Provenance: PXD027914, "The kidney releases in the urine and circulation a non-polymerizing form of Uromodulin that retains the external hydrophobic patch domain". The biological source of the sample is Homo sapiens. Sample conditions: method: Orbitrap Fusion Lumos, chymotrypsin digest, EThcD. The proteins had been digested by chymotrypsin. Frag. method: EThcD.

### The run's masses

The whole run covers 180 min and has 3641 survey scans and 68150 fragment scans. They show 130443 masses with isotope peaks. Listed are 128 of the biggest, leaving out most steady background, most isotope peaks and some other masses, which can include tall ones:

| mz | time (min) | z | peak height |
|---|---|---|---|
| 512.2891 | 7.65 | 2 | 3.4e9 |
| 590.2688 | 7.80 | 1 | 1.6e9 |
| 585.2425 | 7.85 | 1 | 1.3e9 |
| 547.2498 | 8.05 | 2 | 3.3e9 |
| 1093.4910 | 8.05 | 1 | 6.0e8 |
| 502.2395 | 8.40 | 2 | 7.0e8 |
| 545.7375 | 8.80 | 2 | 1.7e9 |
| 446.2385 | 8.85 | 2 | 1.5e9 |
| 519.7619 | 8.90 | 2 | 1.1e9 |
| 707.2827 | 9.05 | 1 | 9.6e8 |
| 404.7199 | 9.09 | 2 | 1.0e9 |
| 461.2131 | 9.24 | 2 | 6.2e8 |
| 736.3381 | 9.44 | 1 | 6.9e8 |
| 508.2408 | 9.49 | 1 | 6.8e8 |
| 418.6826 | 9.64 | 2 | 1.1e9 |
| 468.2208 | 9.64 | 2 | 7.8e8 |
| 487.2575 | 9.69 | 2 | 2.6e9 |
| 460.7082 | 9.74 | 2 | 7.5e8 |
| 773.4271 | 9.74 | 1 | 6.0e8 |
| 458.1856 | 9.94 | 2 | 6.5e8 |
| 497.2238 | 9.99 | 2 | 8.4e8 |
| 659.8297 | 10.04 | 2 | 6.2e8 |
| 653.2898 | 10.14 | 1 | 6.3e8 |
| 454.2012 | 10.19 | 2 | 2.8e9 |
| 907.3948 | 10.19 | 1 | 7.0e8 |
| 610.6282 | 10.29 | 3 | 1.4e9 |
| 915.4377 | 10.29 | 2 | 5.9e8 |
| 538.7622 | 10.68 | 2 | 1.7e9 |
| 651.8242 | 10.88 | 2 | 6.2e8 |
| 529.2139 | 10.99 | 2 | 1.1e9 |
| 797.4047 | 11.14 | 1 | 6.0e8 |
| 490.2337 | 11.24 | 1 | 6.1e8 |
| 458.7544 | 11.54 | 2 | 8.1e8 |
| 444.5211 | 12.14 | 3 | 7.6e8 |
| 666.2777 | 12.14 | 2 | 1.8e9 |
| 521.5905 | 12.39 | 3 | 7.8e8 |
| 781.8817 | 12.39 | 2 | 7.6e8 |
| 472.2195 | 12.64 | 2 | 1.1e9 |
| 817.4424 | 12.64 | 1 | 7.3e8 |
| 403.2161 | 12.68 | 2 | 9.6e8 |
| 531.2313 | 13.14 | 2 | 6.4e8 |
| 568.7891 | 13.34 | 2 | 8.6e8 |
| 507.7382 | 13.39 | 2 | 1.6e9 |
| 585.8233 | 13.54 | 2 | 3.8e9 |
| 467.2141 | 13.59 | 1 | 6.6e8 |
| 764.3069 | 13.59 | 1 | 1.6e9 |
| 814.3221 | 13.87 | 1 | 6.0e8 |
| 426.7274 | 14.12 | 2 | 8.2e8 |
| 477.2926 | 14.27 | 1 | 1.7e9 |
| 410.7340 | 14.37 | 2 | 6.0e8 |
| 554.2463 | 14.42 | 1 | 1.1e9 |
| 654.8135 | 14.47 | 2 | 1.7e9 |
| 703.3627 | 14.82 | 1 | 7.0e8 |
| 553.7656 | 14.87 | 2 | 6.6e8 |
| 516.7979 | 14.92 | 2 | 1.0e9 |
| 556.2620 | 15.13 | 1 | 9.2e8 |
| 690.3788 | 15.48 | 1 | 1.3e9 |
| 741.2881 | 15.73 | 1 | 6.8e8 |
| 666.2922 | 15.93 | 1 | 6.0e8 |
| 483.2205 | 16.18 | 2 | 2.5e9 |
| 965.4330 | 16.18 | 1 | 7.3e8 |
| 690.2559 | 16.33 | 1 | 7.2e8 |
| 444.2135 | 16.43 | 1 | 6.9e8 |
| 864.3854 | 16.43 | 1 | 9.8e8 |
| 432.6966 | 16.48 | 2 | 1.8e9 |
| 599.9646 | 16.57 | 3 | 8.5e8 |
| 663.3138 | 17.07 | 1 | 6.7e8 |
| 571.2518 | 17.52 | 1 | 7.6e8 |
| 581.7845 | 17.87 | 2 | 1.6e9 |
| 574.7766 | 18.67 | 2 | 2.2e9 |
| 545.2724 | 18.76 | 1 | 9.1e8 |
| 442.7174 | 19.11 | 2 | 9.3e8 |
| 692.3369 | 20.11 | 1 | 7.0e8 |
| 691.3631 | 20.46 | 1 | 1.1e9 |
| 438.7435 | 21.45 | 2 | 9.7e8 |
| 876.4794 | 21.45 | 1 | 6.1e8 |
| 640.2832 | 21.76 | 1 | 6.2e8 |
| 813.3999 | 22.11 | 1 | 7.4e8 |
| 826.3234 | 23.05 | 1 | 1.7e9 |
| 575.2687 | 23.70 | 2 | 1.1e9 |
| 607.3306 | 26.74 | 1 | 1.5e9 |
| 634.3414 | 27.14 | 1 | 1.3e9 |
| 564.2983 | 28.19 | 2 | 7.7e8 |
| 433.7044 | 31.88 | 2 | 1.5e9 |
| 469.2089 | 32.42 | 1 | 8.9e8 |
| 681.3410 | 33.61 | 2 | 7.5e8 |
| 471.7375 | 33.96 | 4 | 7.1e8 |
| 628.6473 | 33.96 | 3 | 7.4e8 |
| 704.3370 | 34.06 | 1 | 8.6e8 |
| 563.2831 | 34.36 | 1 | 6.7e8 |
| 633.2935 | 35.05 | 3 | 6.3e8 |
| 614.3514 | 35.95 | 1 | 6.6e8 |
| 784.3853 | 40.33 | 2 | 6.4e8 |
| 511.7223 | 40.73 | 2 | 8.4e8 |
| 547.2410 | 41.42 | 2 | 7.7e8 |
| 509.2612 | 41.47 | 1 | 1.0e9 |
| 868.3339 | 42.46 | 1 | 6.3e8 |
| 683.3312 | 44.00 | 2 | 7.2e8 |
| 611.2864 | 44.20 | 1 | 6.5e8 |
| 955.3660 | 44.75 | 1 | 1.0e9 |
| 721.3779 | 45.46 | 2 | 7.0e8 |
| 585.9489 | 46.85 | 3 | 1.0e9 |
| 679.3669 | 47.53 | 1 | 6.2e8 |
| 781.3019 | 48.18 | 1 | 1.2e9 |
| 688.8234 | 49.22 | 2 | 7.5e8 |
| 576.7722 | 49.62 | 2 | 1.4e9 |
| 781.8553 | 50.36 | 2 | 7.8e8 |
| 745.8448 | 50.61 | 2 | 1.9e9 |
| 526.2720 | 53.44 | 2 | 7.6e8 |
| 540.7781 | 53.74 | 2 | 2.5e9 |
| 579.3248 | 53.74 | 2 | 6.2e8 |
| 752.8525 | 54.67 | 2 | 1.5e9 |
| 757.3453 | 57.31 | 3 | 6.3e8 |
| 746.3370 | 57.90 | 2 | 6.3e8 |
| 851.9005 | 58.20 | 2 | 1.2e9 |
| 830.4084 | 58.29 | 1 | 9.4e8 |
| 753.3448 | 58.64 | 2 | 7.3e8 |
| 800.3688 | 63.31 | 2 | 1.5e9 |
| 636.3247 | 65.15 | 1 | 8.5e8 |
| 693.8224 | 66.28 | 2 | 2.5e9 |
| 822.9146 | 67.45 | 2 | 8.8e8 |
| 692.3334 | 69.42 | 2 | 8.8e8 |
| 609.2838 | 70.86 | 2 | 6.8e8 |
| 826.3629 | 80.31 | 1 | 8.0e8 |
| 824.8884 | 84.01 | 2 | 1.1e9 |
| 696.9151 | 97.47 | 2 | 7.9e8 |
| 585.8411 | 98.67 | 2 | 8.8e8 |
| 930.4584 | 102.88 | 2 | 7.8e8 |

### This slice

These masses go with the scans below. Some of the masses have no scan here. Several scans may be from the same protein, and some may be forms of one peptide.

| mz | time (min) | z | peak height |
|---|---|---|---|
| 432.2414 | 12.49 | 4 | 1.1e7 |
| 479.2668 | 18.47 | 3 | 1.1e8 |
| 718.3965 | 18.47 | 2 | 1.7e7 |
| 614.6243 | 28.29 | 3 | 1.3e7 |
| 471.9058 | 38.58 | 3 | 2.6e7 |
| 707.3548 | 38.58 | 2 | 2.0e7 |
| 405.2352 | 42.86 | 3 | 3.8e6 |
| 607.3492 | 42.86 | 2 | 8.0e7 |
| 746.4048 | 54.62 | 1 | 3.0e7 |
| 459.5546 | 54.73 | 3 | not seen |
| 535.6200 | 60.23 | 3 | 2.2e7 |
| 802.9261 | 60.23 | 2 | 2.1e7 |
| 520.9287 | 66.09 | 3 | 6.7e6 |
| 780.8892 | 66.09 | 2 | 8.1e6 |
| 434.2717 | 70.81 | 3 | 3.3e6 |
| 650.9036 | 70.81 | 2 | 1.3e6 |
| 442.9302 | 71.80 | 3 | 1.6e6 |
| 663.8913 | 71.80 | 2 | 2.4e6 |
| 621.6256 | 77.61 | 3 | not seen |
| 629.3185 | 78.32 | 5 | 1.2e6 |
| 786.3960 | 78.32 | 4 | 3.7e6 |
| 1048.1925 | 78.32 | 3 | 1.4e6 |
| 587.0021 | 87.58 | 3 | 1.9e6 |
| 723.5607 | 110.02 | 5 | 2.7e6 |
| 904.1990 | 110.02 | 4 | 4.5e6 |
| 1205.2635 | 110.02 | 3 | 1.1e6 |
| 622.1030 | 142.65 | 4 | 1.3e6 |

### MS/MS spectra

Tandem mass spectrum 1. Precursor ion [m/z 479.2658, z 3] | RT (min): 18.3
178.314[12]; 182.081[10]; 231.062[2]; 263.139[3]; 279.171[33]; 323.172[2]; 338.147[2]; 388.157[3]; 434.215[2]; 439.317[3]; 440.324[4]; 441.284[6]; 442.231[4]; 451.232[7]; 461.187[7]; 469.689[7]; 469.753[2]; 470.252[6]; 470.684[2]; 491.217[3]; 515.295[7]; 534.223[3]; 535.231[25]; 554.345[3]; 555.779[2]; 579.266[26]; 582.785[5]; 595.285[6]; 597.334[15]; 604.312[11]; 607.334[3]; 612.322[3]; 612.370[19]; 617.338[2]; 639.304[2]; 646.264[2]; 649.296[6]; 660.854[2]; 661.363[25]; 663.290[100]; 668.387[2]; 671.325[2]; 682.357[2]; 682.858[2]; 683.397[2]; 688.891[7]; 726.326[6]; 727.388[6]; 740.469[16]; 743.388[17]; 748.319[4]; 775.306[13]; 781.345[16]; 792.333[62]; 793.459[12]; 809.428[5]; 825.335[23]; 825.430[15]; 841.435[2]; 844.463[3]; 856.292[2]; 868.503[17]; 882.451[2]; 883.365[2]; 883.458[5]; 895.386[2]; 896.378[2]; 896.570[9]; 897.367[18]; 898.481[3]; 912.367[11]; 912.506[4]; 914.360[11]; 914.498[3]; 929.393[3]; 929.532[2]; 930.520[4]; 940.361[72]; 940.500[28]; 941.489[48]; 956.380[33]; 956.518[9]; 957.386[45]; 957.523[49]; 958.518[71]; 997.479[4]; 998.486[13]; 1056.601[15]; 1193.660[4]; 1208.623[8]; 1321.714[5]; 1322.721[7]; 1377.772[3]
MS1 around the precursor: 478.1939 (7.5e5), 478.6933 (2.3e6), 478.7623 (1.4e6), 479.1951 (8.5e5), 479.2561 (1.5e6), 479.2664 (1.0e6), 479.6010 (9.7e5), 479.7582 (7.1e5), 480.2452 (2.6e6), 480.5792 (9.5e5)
Best match: VLLPDGKRC(cam)HQL, probability 0.90
Explained peaks: 439.317 [c4-H+] | 440.324 [c4+] | 554.345 [c5-H+] | 555.779 [y9++] | 597.334 [c10++] | 604.312 [z10++] | 612.322 [y10++] | 612.370 [c6+] | 660.854 [z11++] | 661.363 [c11++] | 740.469 [c7+] | 825.430 [z6+] | 882.451 [z7+] | 883.458 [z7+H+] | 896.570 [c8+] | 997.479 [z8+] | 998.486 [z8+H+] | 1056.601 [c9+] | 1193.660 [c10+] | 1208.623 [z10+H+] | 1321.714 [c11+] | 1322.721 [c11+ M+1]

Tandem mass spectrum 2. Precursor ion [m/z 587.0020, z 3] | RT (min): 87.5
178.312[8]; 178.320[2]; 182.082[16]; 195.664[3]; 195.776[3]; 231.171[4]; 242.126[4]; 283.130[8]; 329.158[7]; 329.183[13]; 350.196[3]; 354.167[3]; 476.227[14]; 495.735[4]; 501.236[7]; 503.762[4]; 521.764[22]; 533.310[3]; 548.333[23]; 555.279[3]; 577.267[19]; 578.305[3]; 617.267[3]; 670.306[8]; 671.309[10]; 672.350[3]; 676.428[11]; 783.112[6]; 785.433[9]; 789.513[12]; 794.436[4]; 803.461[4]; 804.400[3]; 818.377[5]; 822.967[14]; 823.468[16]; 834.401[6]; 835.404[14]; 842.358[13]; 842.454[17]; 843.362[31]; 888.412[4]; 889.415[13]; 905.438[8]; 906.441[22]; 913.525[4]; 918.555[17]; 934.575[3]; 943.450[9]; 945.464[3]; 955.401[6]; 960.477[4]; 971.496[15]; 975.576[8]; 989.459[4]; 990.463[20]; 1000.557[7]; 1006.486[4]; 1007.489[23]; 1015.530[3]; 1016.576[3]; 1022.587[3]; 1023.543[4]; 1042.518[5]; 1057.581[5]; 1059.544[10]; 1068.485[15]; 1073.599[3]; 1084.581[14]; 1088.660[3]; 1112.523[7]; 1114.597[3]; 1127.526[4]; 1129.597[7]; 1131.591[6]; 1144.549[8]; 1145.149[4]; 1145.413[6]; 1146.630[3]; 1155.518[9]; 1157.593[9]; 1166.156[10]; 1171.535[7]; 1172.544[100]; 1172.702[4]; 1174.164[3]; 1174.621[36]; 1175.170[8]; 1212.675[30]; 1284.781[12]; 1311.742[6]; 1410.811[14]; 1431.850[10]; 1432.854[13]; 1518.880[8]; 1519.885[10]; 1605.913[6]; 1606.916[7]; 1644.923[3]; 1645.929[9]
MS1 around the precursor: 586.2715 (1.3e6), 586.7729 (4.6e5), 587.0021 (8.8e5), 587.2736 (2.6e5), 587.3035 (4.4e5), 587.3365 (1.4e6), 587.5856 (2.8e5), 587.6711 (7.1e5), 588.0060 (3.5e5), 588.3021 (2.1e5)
Best match: HSSFVPLGELKVVHPL, probability 0.99
Explained peaks: 242.126 [c2+] | 329.158 [c3+] | 350.196 [z3+] | 476.227 [c4+] | 548.333 [z5+] | 672.350 [c6+] | 676.428 [z6+] | 785.433 [c7+] | 789.513 [z7+] | 803.461 [z15++] | 822.967 [c15++] | 823.468 [c15++ M+1] | 842.454 [c8+] | 918.555 [z8+] | 934.575 [y8+] | 971.496 [c9+] | 975.576 [z9+] | 1084.581 [c10+] | 1088.660 [z10+] | 1212.675 [c11+] | 1284.781 [z12+] | 1311.742 [c12+] | 1410.811 [c13+] | 1431.850 [z13+] | 1432.854 [z13+H+] | 1518.880 [z14+] | 1519.885 [z14+H+] | 1605.913 [z15+] | 1606.916 [z15+H+] | 1644.923 [c15+]

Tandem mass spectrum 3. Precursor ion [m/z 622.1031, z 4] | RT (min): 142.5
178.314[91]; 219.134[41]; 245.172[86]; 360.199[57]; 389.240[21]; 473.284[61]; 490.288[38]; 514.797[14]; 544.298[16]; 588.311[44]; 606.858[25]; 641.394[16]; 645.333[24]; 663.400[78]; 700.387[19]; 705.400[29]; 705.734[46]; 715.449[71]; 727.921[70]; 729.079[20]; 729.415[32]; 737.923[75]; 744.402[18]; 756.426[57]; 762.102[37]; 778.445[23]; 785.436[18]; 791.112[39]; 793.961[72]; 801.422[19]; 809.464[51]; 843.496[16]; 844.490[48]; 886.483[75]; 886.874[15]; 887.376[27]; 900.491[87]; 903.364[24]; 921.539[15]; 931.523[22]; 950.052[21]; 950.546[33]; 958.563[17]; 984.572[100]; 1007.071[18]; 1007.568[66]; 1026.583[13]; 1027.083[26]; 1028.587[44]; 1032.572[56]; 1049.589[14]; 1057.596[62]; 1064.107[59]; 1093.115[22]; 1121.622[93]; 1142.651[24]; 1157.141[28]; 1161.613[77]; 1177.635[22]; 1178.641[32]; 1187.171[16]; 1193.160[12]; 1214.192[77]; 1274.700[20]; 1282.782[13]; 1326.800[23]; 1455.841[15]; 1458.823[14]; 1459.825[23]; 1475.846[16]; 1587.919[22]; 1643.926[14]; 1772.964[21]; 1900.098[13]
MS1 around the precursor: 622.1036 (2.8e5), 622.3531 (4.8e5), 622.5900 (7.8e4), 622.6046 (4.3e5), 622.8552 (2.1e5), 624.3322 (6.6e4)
Best match: RADLDGVGVKALLETSEKITAVSL, probability 0.99
Explained peaks: 219.134 [y2+] | 245.172 [c2+] | 360.199 [c3+] | 389.240 [y4+] | 473.284 [c4+] | 490.288 [y5+] | 514.797 [c10++] | 588.311 [c5+] | 606.858 [c12++] | 645.333 [c6+] | 663.400 [c13++] | 705.400 [c20+++] | 705.734 [c20+++ M+1] | 715.449 [z7+] | 727.921 [c14++] | 729.079 [c21+++] | 729.415 [y14-NH3++] | 737.923 [y14++] | 744.402 [c7+] | 756.426 [b22+++] | 762.102 [c22+++] | 778.445 [c15++] | 785.436 [b23+++] | 791.112 [c23+++] | 793.961 [z15++] | 801.422 [c8+] | 843.496 [z16++] | 844.490 [z8+] | 886.483 [c17++] | 900.491 [c9+] | 921.539 [z18++] | 931.523 [z9+] | 950.052 [z19++] | 950.546 [z19++ M+1] | 1007.071 [c19++] | 1007.568 [z20++] | 1028.587 [c10+] | 1032.572 [z10+] | 1057.596 [c20++] | 1064.107 [z21++] | 1093.115 [c21++] | 1121.622 [z22++] | 1142.651 [c22++] | 1157.141 [z23++] | 1161.613 [z11+] | 1177.635 [y11+] | 1274.700 [z12+] | 1458.823 [z14+] | 1459.825 [z14+H+] | 1587.919 [z15+H+] | 1900.098 [z19+H+]

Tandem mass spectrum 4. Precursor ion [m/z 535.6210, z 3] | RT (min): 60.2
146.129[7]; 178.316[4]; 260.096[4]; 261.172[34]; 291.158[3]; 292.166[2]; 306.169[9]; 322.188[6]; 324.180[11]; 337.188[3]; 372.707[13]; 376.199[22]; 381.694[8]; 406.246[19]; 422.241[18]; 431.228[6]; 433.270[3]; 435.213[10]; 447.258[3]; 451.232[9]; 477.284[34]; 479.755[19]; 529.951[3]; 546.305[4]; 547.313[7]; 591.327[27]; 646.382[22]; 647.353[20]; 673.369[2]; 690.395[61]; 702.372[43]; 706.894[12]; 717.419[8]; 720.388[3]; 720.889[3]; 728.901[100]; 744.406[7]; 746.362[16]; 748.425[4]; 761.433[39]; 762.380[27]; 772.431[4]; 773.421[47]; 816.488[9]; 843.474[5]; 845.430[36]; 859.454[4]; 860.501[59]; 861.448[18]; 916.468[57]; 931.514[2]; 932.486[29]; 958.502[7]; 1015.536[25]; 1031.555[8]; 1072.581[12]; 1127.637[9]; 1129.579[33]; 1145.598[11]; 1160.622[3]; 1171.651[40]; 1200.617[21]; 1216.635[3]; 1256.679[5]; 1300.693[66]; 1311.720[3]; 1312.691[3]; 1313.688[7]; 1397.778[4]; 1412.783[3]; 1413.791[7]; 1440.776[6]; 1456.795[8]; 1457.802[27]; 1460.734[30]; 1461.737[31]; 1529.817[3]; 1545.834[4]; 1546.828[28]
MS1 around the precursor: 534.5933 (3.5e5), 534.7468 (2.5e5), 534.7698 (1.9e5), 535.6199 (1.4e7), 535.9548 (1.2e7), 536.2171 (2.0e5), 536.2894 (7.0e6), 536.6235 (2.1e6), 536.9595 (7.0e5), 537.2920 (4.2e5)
Best match: KYPANVAVDPVERF, probability 0.99
Explained peaks: 146.129 [c1+] | 292.166 [b2+] | 306.169 [z2+] | 322.188 [y2+] | 324.180 [y5++] | 337.188 [b6++] | 372.707 [b7++] | 381.694 [y6++] | 406.246 [c3+] | 422.241 [b8++] | 431.228 [y7++] | 435.213 [z3+] | 451.232 [y3+] | 477.284 [c4+] | 479.755 [b9++] | 591.327 [c5+] | 647.353 [y5+] | 673.369 [b6+] | 690.395 [c6+] | 720.388 [b13++] | 720.889 [b13++ M+1] | 728.901 [c13++] | 744.406 [b7+] | 746.362 [z6+] | 761.433 [c7+] | 762.380 [y6+] | 843.474 [b8+] | 845.430 [z7+] | 860.501 [c8+] | 861.448 [y7+] | 916.468 [z8+] | 932.486 [y8+] | 958.502 [b9+] | 1015.536 [z9+] | 1031.555 [y9+] | 1072.581 [c10+] | 1129.579 [z10+] | 1145.598 [y10+] | 1171.651 [c11+] | 1200.617 [z11+] | 1216.635 [y11+] | 1300.693 [c12+] | 1313.688 [y12+] | 1456.795 [c13+] | 1460.734 [z13+] | 1461.737 [z13+H+]

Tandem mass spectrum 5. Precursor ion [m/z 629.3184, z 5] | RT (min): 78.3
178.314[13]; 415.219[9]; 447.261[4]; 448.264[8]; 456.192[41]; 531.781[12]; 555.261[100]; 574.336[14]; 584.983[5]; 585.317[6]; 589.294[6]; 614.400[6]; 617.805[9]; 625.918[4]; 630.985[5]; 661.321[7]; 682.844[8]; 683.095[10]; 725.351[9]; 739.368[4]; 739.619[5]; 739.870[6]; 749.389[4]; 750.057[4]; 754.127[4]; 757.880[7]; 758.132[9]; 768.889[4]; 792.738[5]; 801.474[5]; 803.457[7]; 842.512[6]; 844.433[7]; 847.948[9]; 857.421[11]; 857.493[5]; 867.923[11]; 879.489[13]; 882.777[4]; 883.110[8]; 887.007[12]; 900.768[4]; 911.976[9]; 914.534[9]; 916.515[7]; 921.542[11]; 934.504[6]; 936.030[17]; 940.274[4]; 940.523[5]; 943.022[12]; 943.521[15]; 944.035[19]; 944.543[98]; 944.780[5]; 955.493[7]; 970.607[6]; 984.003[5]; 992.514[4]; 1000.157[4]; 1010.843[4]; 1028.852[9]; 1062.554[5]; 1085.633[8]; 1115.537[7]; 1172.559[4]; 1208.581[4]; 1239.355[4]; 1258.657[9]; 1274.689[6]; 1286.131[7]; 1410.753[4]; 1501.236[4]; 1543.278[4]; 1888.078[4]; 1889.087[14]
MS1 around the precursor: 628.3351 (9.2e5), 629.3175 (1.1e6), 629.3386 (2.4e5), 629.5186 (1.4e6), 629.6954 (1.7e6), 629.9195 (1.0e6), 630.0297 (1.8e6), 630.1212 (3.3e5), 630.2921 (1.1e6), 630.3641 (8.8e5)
Best match: KWIERANM(ox)DGSQRERLIEEGVDVPEGL, probability 0.99
Explained peaks: 415.219 [y4+] | 531.781 [c8++] | 574.336 [c4+] | 585.317 [internal WIER] | 589.294 [c9++] | 617.805 [c10++] | 625.918 [parent-NH3^5] | 630.985 [c15+++] | 661.321 [c11++] | 725.351 [c12++] | 749.389 [c18+++] | 801.474 [c6+] | 844.433 [c21+++] | 847.948 [z15++] | 857.421 [z23+++] | 867.923 [c14++] | 882.777 [c22+++] | 883.110 [c22+++ M+1] | 911.976 [z16++] | 955.493 [z17++] | 984.003 [z18++] | 1000.157 [z26+++] | 1062.554 [c8+] | 1410.753 [z13+H+]

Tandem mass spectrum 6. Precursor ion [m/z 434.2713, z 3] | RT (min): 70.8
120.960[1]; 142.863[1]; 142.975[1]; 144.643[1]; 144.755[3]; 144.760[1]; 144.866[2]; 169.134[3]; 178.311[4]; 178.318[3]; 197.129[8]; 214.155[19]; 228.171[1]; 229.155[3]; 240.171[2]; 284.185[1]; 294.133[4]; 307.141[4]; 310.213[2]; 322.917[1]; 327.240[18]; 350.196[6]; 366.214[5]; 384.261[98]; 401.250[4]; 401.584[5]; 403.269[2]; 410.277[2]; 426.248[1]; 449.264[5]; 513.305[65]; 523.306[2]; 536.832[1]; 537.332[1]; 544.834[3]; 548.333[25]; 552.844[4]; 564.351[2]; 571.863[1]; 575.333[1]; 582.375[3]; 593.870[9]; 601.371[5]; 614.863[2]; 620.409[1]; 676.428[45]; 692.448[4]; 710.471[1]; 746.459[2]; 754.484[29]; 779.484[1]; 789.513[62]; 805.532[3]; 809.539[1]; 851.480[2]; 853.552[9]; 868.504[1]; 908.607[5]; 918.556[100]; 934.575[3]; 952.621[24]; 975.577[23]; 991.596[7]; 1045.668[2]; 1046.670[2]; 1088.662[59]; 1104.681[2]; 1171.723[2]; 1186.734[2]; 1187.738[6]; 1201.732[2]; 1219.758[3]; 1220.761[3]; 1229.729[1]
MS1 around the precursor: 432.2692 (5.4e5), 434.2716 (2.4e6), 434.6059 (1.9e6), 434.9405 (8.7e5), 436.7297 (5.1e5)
Relative to scan 2, this peptide measures about 458.19 Da lighter. The peaks in common include scan 2's y8+, z3+, z5+, z6+, z7+, z8+, z9+ and z10+. Shifted by that mass: that scan's c6+ to 214.155 (c2+ here), c7+ to 327.240 (c3+ here), c8+ to 384.261 (c4+ here), c9+ to 513.305 (c5+ here), c11+ to 754.484 (c7+ here).
Best match: VPLGELKVVHPL, probability 0.99
Explained peaks: 169.134 [a2+] | 197.129 [b2+] | 214.155 [c2+] | 228.171 [internal KV] | 229.155 [y2+] | 310.213 [b3+] | 327.240 [c3+] | 350.196 [z3+] | 366.214 [y3+] | 384.261 [c4+] | 401.250 [y11+++] | 401.584 [y11+++ M+1] | 403.269 [y7++] | 449.264 [z4+] | 513.305 [c5+] | 536.832 [b10++] | 537.332 [b10++ M+1] | 544.834 [z10++] | 548.333 [z5+] | 552.844 [y10++] | 564.351 [y5+] | 593.870 [c11++] | 601.371 [y11++] | 676.428 [z6+] | 692.448 [y6+] | 754.484 [c7+] | 789.513 [z7+] | 805.532 [y7+] | 853.552 [c8+] | 918.556 [z8+] | 934.575 [y8+] | 952.621 [c9+] | 975.577 [z9+] | 991.596 [y9+] | 1088.662 [z10+] | 1104.681 [y10+] | 1186.734 [c11+] | 1201.732 [y11+]

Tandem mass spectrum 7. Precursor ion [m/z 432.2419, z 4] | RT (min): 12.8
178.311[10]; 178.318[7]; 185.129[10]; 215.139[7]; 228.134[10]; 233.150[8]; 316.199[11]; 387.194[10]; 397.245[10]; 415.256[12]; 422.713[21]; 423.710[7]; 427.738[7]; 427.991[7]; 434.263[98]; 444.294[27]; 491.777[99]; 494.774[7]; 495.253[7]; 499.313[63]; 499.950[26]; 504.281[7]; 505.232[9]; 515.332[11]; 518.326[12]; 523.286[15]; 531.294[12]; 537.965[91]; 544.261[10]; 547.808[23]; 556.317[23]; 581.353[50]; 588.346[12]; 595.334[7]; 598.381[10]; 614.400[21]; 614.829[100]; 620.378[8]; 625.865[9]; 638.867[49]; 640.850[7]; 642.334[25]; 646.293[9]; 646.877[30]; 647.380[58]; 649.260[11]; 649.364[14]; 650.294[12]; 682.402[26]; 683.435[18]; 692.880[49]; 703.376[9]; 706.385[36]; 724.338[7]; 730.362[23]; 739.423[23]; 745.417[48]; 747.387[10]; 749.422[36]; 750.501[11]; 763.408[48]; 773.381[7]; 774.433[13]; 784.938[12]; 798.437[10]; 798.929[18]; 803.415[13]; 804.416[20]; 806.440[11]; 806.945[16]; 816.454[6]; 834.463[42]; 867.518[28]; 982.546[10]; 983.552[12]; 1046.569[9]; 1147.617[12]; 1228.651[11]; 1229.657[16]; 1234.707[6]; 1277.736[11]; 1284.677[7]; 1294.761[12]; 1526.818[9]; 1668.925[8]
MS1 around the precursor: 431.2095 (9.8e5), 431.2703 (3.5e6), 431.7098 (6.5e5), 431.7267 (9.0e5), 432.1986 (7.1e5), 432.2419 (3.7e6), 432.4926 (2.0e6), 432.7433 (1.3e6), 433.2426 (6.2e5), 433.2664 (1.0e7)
Best match: IANKHTGKDM(ox)VRINL, probability 0.99
Explained peaks: 185.129 [b2+] | 228.134 [y2-H2O+] | 316.199 [c3+] | 427.738 [parent-H2O++++] | 427.991 [parent-H2O++++ M+1] | 434.263 [c8++] | 444.294 [c4+] | 491.777 [c9++] | 494.774 [z8++] | 499.313 [z4+] | 499.950 [c13+++] | 515.332 [y4+] | 523.286 [z9++] | 531.294 [y9++] | 537.965 [c14+++] | 581.353 [c5+] | 598.381 [z5+] | 614.400 [y5+] | 614.829 [c11++] | 642.334 [z11++] | 682.402 [c6+] | 692.880 [c12++] | 706.385 [z12++] | 739.423 [c7+] | 745.417 [z6+] | 749.422 [c13++] | 763.408 [z13++] | 798.929 [z14++] | 806.440 [c14++] | 806.945 [c14++ M+1] | 867.518 [c8+] | 982.546 [c9+] | 983.552 [c9+ M+1] | 1046.569 [z9+H+] | 1147.617 [z10+H+] | 1228.651 [c11+] | 1229.657 [c11+ M+1] | 1284.677 [z11+H+] | 1526.818 [z13+H+]

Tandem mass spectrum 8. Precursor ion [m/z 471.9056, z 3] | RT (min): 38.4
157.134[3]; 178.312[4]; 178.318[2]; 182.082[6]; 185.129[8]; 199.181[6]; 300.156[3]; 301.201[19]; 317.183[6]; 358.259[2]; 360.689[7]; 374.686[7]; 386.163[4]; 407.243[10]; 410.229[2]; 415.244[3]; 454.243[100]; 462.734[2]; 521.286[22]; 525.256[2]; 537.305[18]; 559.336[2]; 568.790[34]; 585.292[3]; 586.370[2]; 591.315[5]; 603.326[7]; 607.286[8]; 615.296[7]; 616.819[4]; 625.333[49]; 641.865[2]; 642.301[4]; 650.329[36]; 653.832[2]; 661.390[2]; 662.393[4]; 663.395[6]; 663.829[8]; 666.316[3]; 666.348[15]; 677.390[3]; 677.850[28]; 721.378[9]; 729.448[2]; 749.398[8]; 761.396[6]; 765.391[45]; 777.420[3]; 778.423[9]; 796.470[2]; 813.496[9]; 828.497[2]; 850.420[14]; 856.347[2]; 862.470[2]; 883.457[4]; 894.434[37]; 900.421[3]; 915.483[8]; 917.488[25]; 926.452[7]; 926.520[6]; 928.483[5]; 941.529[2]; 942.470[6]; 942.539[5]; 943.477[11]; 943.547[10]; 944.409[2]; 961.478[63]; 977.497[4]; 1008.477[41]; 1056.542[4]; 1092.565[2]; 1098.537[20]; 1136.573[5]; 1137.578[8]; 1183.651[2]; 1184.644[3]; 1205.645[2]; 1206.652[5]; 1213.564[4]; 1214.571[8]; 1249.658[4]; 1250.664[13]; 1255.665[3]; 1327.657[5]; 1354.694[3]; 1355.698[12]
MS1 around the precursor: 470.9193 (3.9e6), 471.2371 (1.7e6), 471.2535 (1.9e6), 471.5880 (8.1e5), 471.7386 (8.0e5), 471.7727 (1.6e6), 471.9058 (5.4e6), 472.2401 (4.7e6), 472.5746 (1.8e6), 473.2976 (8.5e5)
Best match: ALDHDPVENKIY, probability 0.99
Explained peaks: 157.134 [a2+] | 182.082 [y1+] | 185.129 [b2+] | 300.156 [b3+] | 317.183 [c3+] | 374.686 [b7++] | 407.243 [z3+] | 454.243 [c4+] | 521.286 [z4+] | 537.305 [y4+] | 568.790 [c10++] | 607.286 [z10++] | 615.296 [y10++] | 616.819 [b11++] | 625.333 [c11++] | 650.329 [z5+] | 663.829 [z11++] | 666.348 [y5+] | 749.398 [z6+] | 765.391 [c7+] | 862.470 [y7+] | 894.434 [c8+] | 961.478 [z8+] | 977.497 [y8+] | 1008.477 [c9+] | 1098.537 [z9+] | 1136.573 [c10+] | 1213.564 [z10+] | 1214.571 [z10+H+] | 1249.658 [c11+] | 1327.657 [z11+H+]

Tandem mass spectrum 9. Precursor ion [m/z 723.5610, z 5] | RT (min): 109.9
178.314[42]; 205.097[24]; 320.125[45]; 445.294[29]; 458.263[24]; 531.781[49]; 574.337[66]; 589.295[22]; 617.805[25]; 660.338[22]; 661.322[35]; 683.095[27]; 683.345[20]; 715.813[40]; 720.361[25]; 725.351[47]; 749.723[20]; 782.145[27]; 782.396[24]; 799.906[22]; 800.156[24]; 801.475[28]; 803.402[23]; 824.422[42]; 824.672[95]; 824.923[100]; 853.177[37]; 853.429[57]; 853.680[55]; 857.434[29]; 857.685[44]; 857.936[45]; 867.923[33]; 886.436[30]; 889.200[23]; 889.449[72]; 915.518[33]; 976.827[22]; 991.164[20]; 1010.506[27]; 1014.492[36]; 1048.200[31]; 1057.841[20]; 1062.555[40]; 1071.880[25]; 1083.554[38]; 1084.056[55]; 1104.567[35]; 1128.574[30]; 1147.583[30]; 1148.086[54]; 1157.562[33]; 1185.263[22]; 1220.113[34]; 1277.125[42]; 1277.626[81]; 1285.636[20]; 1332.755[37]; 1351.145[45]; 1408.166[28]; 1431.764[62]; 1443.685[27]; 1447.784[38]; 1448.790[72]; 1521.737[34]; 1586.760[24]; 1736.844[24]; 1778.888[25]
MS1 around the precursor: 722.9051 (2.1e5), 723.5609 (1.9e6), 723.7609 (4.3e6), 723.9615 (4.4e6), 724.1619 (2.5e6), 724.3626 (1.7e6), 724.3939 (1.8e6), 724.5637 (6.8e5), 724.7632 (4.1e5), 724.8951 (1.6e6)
Compared with scan 5, the neutral mass is about 471.21 Da heavier. Recurring here: scan 5's c6+, c8+, c8++, c9++, c10++, c11++, c12++ and c14++. Moved by the same mass, divided by the ion's charge: scan 5's y4+ to 886.436 (y8+ here), z15++ to 1083.554 (z19++ here), z16++ to 1147.583 (z20++ here), z23+++ to 1014.492 (z27+++ here).
Best match: KWIERANM(ox)DGSQRERLIEEGVDVPEGLAVDW, probability 0.99
Explained peaks: 205.097 [y1+] | 320.125 [y2+] | 445.294 [c3+] | 458.263 [c7++] | 531.781 [c8++] | 574.337 [c4+] | 589.295 [c9++] | 617.805 [c10++] | 660.338 [y6+] | 661.322 [c11++] | 725.351 [c12++] | 801.475 [c6+] | 803.402 [c13++] | 867.923 [c14++] | 886.436 [y8+] | 915.518 [c7+] | 991.164 [c25+++] | 1014.492 [z27+++] | 1062.555 [c8+] | 1083.554 [z19++] | 1084.056 [z19++ M+1] | 1104.567 [c29+++] | 1147.583 [z20++] | 1148.086 [z20++ M+1] | 1277.125 [z23++] | 1277.626 [z23++ M+1]

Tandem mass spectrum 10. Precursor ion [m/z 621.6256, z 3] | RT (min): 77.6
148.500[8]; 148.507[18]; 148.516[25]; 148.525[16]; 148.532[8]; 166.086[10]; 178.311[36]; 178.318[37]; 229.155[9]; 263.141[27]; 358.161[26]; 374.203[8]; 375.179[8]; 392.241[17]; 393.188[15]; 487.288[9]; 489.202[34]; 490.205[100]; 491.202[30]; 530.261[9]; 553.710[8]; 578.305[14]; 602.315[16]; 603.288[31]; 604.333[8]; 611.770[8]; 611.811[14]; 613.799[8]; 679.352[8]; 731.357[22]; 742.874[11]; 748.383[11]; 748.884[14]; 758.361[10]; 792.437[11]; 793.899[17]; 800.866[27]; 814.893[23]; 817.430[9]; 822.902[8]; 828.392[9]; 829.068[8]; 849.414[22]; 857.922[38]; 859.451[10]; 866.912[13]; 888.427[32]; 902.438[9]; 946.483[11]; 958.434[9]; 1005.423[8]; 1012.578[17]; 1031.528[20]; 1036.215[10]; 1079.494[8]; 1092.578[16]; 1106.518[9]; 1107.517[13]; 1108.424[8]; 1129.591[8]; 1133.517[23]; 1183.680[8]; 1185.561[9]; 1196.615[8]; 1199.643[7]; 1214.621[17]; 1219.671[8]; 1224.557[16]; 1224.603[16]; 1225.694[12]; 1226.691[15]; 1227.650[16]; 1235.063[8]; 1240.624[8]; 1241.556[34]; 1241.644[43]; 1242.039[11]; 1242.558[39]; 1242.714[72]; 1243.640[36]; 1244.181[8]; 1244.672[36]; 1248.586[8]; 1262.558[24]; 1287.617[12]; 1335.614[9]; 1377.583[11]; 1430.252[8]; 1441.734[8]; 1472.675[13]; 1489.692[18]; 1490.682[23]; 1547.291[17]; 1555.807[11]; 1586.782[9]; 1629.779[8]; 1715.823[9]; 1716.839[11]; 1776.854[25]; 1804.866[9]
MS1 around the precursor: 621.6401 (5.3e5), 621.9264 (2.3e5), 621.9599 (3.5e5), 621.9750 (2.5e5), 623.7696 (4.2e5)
Best match: DLQLDEKSC(cam)AASGPQPF, probability 0.99
Explained peaks: 166.086 [y1+] | 263.141 [y2+] | 358.161 [internal LDE] | 374.203 [c3+] | 375.179 [z3+] | 487.288 [c4+] | 530.261 [z5+H+] | 602.315 [c5+] | 731.357 [c6+] | 758.361 [z8+] | 800.866 [b15++] | 859.451 [c7+] | 946.483 [c8+] | 1005.423 [z10+] | 1106.518 [c9+] | 1133.517 [z11+] | 1248.586 [c11+] | 1262.558 [z12+] | 1335.614 [c12+] | 1377.583 [z13+] | 1472.675 [b14+] | 1489.692 [c14+] | 1490.682 [z14+]

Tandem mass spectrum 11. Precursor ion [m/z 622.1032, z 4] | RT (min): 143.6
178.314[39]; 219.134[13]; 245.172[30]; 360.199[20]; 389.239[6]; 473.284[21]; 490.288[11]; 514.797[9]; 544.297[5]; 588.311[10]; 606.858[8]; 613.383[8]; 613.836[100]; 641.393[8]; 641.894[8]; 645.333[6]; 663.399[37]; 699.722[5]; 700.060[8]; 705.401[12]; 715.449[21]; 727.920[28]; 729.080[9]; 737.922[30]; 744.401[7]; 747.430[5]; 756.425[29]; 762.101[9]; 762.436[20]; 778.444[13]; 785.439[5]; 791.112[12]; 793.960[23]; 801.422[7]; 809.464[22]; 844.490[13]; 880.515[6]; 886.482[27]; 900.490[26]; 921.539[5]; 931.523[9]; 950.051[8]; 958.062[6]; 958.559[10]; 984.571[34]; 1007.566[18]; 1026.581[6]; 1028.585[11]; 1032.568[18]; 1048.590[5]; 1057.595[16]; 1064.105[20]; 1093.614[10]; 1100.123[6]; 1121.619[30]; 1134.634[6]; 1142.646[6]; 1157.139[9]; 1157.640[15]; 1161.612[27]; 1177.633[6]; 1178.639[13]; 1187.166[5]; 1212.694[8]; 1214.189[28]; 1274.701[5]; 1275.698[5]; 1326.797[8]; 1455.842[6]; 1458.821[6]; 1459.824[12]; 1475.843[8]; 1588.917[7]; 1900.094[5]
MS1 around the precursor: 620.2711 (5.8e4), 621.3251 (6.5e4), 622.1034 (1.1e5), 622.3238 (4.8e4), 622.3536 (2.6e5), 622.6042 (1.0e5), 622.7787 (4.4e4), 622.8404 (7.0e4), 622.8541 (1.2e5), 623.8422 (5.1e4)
The same precursor as scan 3. Recurring here: that scan's z14+, z15++, z18++, z19++, z20++, z21++, z22++ and z23++.
Best match: RADLDGVGVKALLETSEKITAVSL, probability 0.99
Explained peaks: 219.134 [y2+] | 245.172 [c2+] | 360.199 [c3+] | 389.239 [y4+] | 473.284 [c4+] | 490.288 [y5+] | 514.797 [c10++] | 588.311 [c5+] | 606.858 [c12++] | 645.333 [c6+] | 663.399 [c13++] | 699.722 [b20+++] | 700.060 [b20+++ M+1] | 705.401 [c20+++] | 715.449 [z7+] | 727.920 [c14++] | 729.080 [c21+++] | 737.922 [y14++] | 744.401 [c7+] | 756.425 [b22+++] | 762.101 [c22+++] | 762.436 [c22+++ M+1] | 778.444 [c15++] | 785.439 [b23+++] | 791.112 [c23+++] | 793.960 [z15++] | 801.422 [c8+] | 844.490 [z8+] | 886.482 [c17++] | 900.490 [c9+] | 921.539 [z18++] | 931.523 [z9+] | 950.051 [z19++] | 958.062 [y19++] | 958.559 [y19++ M+1] | 1007.566 [z20++] | 1028.585 [c10+] | 1032.568 [z10+] | 1048.590 [y10+] | 1057.595 [c20++] | 1064.105 [z21++] | 1121.619 [z22++] | 1142.646 [c22++] | 1157.139 [z23++] | 1157.640 [z23++ M+1] | 1161.612 [z11+] | 1177.633 [y11+] | 1274.701 [z12+] | 1275.698 [z12+H+] | 1458.821 [z14+] | 1459.824 [z14+H+] | 1900.094 [z19+H+]

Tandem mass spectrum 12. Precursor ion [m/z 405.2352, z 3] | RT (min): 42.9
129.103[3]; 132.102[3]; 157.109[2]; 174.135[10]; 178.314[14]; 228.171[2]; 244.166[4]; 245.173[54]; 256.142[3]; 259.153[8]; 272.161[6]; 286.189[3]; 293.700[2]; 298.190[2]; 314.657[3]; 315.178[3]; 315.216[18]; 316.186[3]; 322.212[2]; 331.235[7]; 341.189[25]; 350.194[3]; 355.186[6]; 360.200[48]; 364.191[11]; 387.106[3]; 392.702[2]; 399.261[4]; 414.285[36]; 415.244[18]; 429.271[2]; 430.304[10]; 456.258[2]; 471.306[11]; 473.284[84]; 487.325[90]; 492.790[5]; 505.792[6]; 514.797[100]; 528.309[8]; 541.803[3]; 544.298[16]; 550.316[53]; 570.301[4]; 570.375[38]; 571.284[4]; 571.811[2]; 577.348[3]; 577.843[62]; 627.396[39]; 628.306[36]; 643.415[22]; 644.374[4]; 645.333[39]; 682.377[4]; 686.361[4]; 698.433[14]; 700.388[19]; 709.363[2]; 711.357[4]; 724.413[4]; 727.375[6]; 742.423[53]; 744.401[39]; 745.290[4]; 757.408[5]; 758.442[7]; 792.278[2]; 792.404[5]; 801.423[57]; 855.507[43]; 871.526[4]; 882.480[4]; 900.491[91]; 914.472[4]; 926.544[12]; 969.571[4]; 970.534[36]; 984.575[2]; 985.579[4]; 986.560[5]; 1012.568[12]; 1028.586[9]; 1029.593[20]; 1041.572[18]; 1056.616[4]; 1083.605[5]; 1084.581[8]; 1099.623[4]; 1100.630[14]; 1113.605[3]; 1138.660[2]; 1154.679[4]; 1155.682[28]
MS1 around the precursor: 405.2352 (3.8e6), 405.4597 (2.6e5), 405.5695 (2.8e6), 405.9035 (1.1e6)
Relative to scan 3, this peptide measures about 1271.70 Da lighter. Recurring here: scan 3's c3+, c4+, c6+, c7+, c8+, c9+, c10+ and c10++.
Best match: RADLDGVGVKAL, probability 0.99
Explained peaks: 132.102 [y1+] | 174.135 [c1+] | 228.171 [internal VK] | 244.166 [y5++] | 245.173 [c2+] | 293.700 [y6++] | 314.657 [b6++] | 315.178 [a3+] | 315.216 [z3+] | 322.212 [y7++] | 331.235 [y3+] | 355.186 [b7-H2O++] | 360.200 [c3+] | 364.191 [b7++] | 392.702 [b8++] | 414.285 [z4+] | 430.304 [y4+] | 456.258 [b4+] | 471.306 [z5+] | 473.284 [c4+] | 487.325 [y5+] | 514.797 [c10++] | 541.803 [b11++] | 550.316 [c11++] | 570.375 [z6+] | 571.284 [b5+] | 627.396 [z7+] | 628.306 [b6+] | 643.415 [y7+] | 645.333 [c6+] | 709.363 [b7-H2O+] | 727.375 [b7+] | 742.423 [z8+] | 744.401 [c7+] | 758.442 [y8+] | 801.423 [c8+] | 855.507 [z9+] | 871.526 [y9+] | 900.491 [c9+] | 970.534 [z10+] | 986.560 [y10+] | 1028.586 [c10+] | 1041.572 [z11+] | 1099.623 [c11+]

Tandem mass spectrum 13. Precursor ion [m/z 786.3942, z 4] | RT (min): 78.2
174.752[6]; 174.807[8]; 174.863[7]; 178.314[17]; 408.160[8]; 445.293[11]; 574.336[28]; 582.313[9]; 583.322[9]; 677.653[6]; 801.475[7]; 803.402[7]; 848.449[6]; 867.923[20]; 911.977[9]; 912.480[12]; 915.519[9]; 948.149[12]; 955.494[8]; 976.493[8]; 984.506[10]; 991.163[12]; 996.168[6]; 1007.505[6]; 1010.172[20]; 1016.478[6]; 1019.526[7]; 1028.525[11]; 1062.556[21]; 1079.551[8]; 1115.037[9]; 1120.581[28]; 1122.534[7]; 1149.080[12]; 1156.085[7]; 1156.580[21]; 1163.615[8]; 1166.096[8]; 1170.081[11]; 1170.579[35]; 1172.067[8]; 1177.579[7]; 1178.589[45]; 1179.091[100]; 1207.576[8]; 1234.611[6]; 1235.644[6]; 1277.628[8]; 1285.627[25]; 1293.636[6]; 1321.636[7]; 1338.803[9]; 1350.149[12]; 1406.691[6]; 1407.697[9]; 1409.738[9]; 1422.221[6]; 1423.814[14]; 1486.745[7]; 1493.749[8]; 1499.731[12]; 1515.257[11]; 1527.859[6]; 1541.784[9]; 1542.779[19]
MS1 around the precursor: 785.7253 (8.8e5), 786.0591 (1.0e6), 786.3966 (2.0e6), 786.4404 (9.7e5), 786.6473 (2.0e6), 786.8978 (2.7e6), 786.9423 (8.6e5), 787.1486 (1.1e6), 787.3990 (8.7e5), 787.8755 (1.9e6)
Same neutral mass as scan 5, at another charge and at about the same time. Recurring here: that scan's c4+, c6+, c8+, c14++, z16++ and z17++.
Best match: KWIERANM(ox)DGSQRERLIEEGVDVPEGL, probability 0.99
Explained peaks: 445.293 [c3+] | 574.336 [c4+] | 801.475 [c6+] | 803.402 [c13++] | 867.923 [c14++] | 911.977 [z16++] | 912.480 [z16++ M+1] | 915.519 [c7+] | 948.149 [c24+++] | 955.494 [z17++] | 991.163 [c25+++] | 1010.172 [c26+++] | 1062.556 [c8+] | 1115.037 [z20++] | 1156.580 [y11+] | 1170.579 [b19-H2O++] | 1172.067 [z21++] | 1177.579 [c9+] | 1207.576 [z22++] | 1234.611 [c10+] | 1285.627 [z23++] | 1293.636 [y23++] | 1321.636 [c11+] | 1350.149 [z24++] | 1406.691 [z25++] | 1409.738 [z13+] | 1499.731 [z26++]

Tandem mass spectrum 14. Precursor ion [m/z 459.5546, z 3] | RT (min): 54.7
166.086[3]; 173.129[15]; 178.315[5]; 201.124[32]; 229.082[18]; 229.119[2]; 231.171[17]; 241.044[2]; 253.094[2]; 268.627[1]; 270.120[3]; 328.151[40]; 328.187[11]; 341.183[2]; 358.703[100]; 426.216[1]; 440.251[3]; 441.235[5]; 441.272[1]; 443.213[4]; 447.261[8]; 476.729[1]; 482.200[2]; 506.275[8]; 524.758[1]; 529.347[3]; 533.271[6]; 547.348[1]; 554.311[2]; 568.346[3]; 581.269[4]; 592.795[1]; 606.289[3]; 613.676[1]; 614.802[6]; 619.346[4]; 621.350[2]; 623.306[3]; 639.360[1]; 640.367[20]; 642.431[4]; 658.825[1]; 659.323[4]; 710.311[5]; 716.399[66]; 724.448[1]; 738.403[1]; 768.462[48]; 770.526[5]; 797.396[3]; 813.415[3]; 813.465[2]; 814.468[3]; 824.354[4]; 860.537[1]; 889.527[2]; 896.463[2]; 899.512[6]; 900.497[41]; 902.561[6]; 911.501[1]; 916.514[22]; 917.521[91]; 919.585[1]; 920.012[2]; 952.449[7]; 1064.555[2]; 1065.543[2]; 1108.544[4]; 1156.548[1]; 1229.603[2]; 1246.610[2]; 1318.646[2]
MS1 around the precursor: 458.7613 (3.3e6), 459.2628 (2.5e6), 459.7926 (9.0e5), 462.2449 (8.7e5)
Best match: DHDPVENKIYF, probability 0.90
Explained peaks: 166.086 [y1+] | 253.094 [b2+] | 270.120 [c2+] | 426.216 [z3+] | 476.729 [c8++] | 482.200 [c4+] | 524.758 [b9++] | 533.271 [c9++] | 554.311 [z4+] | 581.269 [c5+] | 606.289 [b10++] | 614.802 [c10++] | 623.306 [z10++] | 710.311 [c6+] | 797.396 [z6+] | 813.415 [y6+] | 824.354 [c7+] | 896.463 [z7+] | 952.449 [c8+] | 1065.543 [c9+] | 1108.544 [z9+] | 1246.610 [z10+H+]

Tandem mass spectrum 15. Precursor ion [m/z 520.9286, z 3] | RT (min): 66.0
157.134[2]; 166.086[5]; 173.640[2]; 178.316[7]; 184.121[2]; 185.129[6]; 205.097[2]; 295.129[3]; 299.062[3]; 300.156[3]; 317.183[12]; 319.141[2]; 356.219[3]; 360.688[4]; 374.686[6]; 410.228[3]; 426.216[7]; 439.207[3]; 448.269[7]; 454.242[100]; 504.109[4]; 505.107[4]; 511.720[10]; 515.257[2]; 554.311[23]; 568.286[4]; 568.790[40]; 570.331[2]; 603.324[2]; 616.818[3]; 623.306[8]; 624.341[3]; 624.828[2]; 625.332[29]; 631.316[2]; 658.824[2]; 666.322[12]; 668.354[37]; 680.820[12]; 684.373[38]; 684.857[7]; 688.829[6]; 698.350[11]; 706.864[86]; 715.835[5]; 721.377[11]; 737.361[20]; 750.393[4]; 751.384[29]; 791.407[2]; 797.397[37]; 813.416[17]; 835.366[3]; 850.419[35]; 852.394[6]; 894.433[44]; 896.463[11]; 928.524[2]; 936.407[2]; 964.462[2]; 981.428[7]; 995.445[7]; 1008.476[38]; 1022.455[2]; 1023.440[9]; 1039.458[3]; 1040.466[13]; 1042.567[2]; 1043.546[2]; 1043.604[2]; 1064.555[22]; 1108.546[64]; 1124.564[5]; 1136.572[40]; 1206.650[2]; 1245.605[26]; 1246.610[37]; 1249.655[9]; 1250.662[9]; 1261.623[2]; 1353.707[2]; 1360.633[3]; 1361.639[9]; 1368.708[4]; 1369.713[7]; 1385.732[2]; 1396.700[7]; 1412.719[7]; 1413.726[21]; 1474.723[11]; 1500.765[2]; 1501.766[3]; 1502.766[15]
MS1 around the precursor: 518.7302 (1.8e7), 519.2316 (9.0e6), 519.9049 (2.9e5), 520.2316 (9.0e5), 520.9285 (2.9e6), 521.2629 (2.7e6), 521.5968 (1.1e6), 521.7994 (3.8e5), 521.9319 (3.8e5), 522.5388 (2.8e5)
Relative to scan 8, this peptide measures about 147.07 Da heavier. Shared peaks include that scan's c3+, c4+, c8+, c9+, c10+, c10++, c11+ and c11++. Moved by the same mass, divided by the ion's charge: that scan's y4+ to 684.373 (y5+ here), y5+ to 813.416 (y6+ here), y8+ to 1124.564 (y9+ here), y10++ to 688.829 (y11++ here), z3+ to 554.311 (z4+ here).
Best match: ALDHDPVENKIYF, probability 0.99
Explained peaks: 157.134 [a2+] | 166.086 [y1+] | 185.129 [b2+] | 300.156 [b3+] | 317.183 [c3+] | 374.686 [b7++] | 426.216 [z3+] | 439.207 [b8++] | 454.242 [c4+] | 515.257 [parent-NH3+++] | 554.311 [z4+] | 568.790 [c10++] | 570.331 [y4+] | 616.818 [b11++] | 623.306 [z10++] | 625.332 [c11++] | 631.316 [y10++] | 666.322 [c6+] | 668.354 [z5+] | 680.820 [z11++] | 684.373 [y5+] | 688.829 [y11++] | 698.350 [b12++] | 706.864 [c12++] | 737.361 [z12++] | 797.397 [z6+] | 813.416 [y6+] | 894.433 [c8+] | 896.463 [z7+] | 1008.476 [c9+] | 1108.546 [z9+] | 1124.564 [y9+] | 1136.572 [c10+] | 1245.605 [z10+] | 1246.610 [z10+H+] | 1249.655 [c11+] | 1250.662 [c11+ M+1] | 1261.623 [y10+] | 1360.633 [z11+] | 1361.639 [z11+H+] | 1412.719 [c12+] | 1474.723 [z12+H+]

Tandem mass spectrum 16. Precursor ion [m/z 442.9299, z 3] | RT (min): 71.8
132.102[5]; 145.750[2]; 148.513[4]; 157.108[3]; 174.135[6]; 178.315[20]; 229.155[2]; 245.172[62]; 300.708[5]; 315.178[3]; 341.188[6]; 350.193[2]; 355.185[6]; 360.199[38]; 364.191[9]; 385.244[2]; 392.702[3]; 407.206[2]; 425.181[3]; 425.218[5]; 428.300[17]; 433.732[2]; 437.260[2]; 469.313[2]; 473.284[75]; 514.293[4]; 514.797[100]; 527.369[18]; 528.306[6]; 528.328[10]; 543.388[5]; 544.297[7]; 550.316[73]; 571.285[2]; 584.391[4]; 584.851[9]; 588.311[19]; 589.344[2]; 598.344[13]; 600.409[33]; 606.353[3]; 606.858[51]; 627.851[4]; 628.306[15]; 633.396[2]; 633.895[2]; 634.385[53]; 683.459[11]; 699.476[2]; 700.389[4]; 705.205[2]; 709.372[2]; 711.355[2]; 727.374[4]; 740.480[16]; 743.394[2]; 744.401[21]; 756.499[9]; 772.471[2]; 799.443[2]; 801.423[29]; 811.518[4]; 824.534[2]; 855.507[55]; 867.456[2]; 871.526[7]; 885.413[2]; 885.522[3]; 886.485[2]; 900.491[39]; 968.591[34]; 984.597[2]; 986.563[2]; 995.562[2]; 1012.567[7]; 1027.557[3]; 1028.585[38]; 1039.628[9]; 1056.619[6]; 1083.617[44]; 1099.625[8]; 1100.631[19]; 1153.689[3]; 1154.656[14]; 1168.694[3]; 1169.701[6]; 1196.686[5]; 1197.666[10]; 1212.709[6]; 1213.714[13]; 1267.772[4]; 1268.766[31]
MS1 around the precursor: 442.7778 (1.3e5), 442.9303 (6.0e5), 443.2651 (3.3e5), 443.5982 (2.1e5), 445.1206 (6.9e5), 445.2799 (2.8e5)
Against scan 12, the neutral mass is about 113.08 Da heavier. The peaks in common include scan 12's c3+, c4+, c7+, c8+, c9+, c10+, c10++ and y1+. Moved by the same mass, divided by the ion's charge: scan 12's b11++ to 598.344 (b12++ here), c11+ to 1212.709 (c12+ here), c11++ to 606.858 (c12++ here), y4+ to 543.388 (y5+ here), y5+ to 600.409 (y6+ here).
Best match: RADLDGVGVKALL, probability 0.99
Explained peaks: 132.102 [y1+] | 174.135 [c1+] | 245.172 [c2+] | 300.708 [y6++] | 315.178 [a3+] | 355.185 [b7-H2O++] | 360.199 [c3+] | 364.191 [b7++] | 392.702 [b8++] | 428.300 [z4+] | 473.284 [c4+] | 514.797 [c10++] | 527.369 [z5+] | 543.388 [y5+] | 571.285 [b5+] | 584.391 [z6+] | 588.311 [c5+] | 589.344 [b12-H2O++] | 598.344 [b12++] | 600.409 [y6+] | 606.858 [c12++] | 628.306 [b6+] | 683.459 [z7+] | 699.476 [y7+] | 727.374 [b7+] | 740.480 [z8+] | 743.394 [c7-H+] | 744.401 [c7+] | 756.499 [y8+] | 801.423 [c8+] | 855.507 [z9+] | 871.526 [y9+] | 900.491 [c9+] | 968.591 [z10+] | 1028.585 [c10+] | 1083.617 [z11+] | 1154.656 [z12+] | 1212.709 [c12+]

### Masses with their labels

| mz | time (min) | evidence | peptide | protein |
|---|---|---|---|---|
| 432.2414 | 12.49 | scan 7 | IANKHTGKDM(ox)VRINL | EGF |
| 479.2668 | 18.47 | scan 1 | VLLPDGKRC(cam)HQL | EGF |
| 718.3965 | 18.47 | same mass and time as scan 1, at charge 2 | VLLPDGKRC(cam)HQL | EGF |
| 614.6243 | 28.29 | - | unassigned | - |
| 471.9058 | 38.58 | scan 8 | ALDHDPVENKIY | EGF |
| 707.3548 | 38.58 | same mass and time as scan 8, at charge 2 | ALDHDPVENKIY | EGF |
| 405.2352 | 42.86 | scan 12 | RADLDGVGVKAL | EGF |
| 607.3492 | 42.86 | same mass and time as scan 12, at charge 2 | RADLDGVGVKAL | EGF |
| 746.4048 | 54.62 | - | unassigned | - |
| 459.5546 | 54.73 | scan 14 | DHDPVENKIYF | EGF |
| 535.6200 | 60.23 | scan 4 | KYPANVAVDPVERF | EGF |
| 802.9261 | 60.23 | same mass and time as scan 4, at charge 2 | KYPANVAVDPVERF | EGF |
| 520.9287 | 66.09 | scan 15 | ALDHDPVENKIYF | EGF |
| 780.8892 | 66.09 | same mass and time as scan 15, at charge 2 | ALDHDPVENKIYF | EGF |
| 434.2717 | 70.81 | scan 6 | VPLGELKVVHPL | EGF |
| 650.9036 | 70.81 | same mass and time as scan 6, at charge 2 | VPLGELKVVHPL | EGF |
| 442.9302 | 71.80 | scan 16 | RADLDGVGVKALL | EGF |
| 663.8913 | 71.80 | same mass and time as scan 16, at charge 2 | RADLDGVGVKALL | EGF |
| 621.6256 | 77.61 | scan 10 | DLQLDEKSC(cam)AASGPQPF | EGF |
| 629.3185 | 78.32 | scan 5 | KWIERANM(ox)DGSQRERLIEEGVDVPEGL | EGF |
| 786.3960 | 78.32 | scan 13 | KWIERANM(ox)DGSQRERLIEEGVDVPEGL | EGF |
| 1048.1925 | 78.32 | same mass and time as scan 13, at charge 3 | KWIERANM(ox)DGSQRERLIEEGVDVPEGL | EGF |
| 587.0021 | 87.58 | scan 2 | HSSFVPLGELKVVHPL | EGF |
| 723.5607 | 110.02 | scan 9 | KWIERANM(ox)DGSQRERLIEEGVDVPEGLAVDW | EGF |
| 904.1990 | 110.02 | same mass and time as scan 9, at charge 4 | KWIERANM(ox)DGSQRERLIEEGVDVPEGLAVDW | EGF |
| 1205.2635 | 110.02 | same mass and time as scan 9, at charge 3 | KWIERANM(ox)DGSQRERLIEEGVDVPEGLAVDW | EGF |
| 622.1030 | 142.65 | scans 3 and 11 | RADLDGVGVKALLETSEKITAVSL | EGF |

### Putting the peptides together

- Scans 1, 2, 3, 4, 5, 6, 7, 8, 9, 10, 11, 12, 13, 14, 15 and 16: 14 peptides of Pro-epidermal growth factor (EGF, P01133). These scans cover residues 158-171, 184-207, 271-301, 387-398, 468-484, 516-528 and 534-564 of its 1207 residues.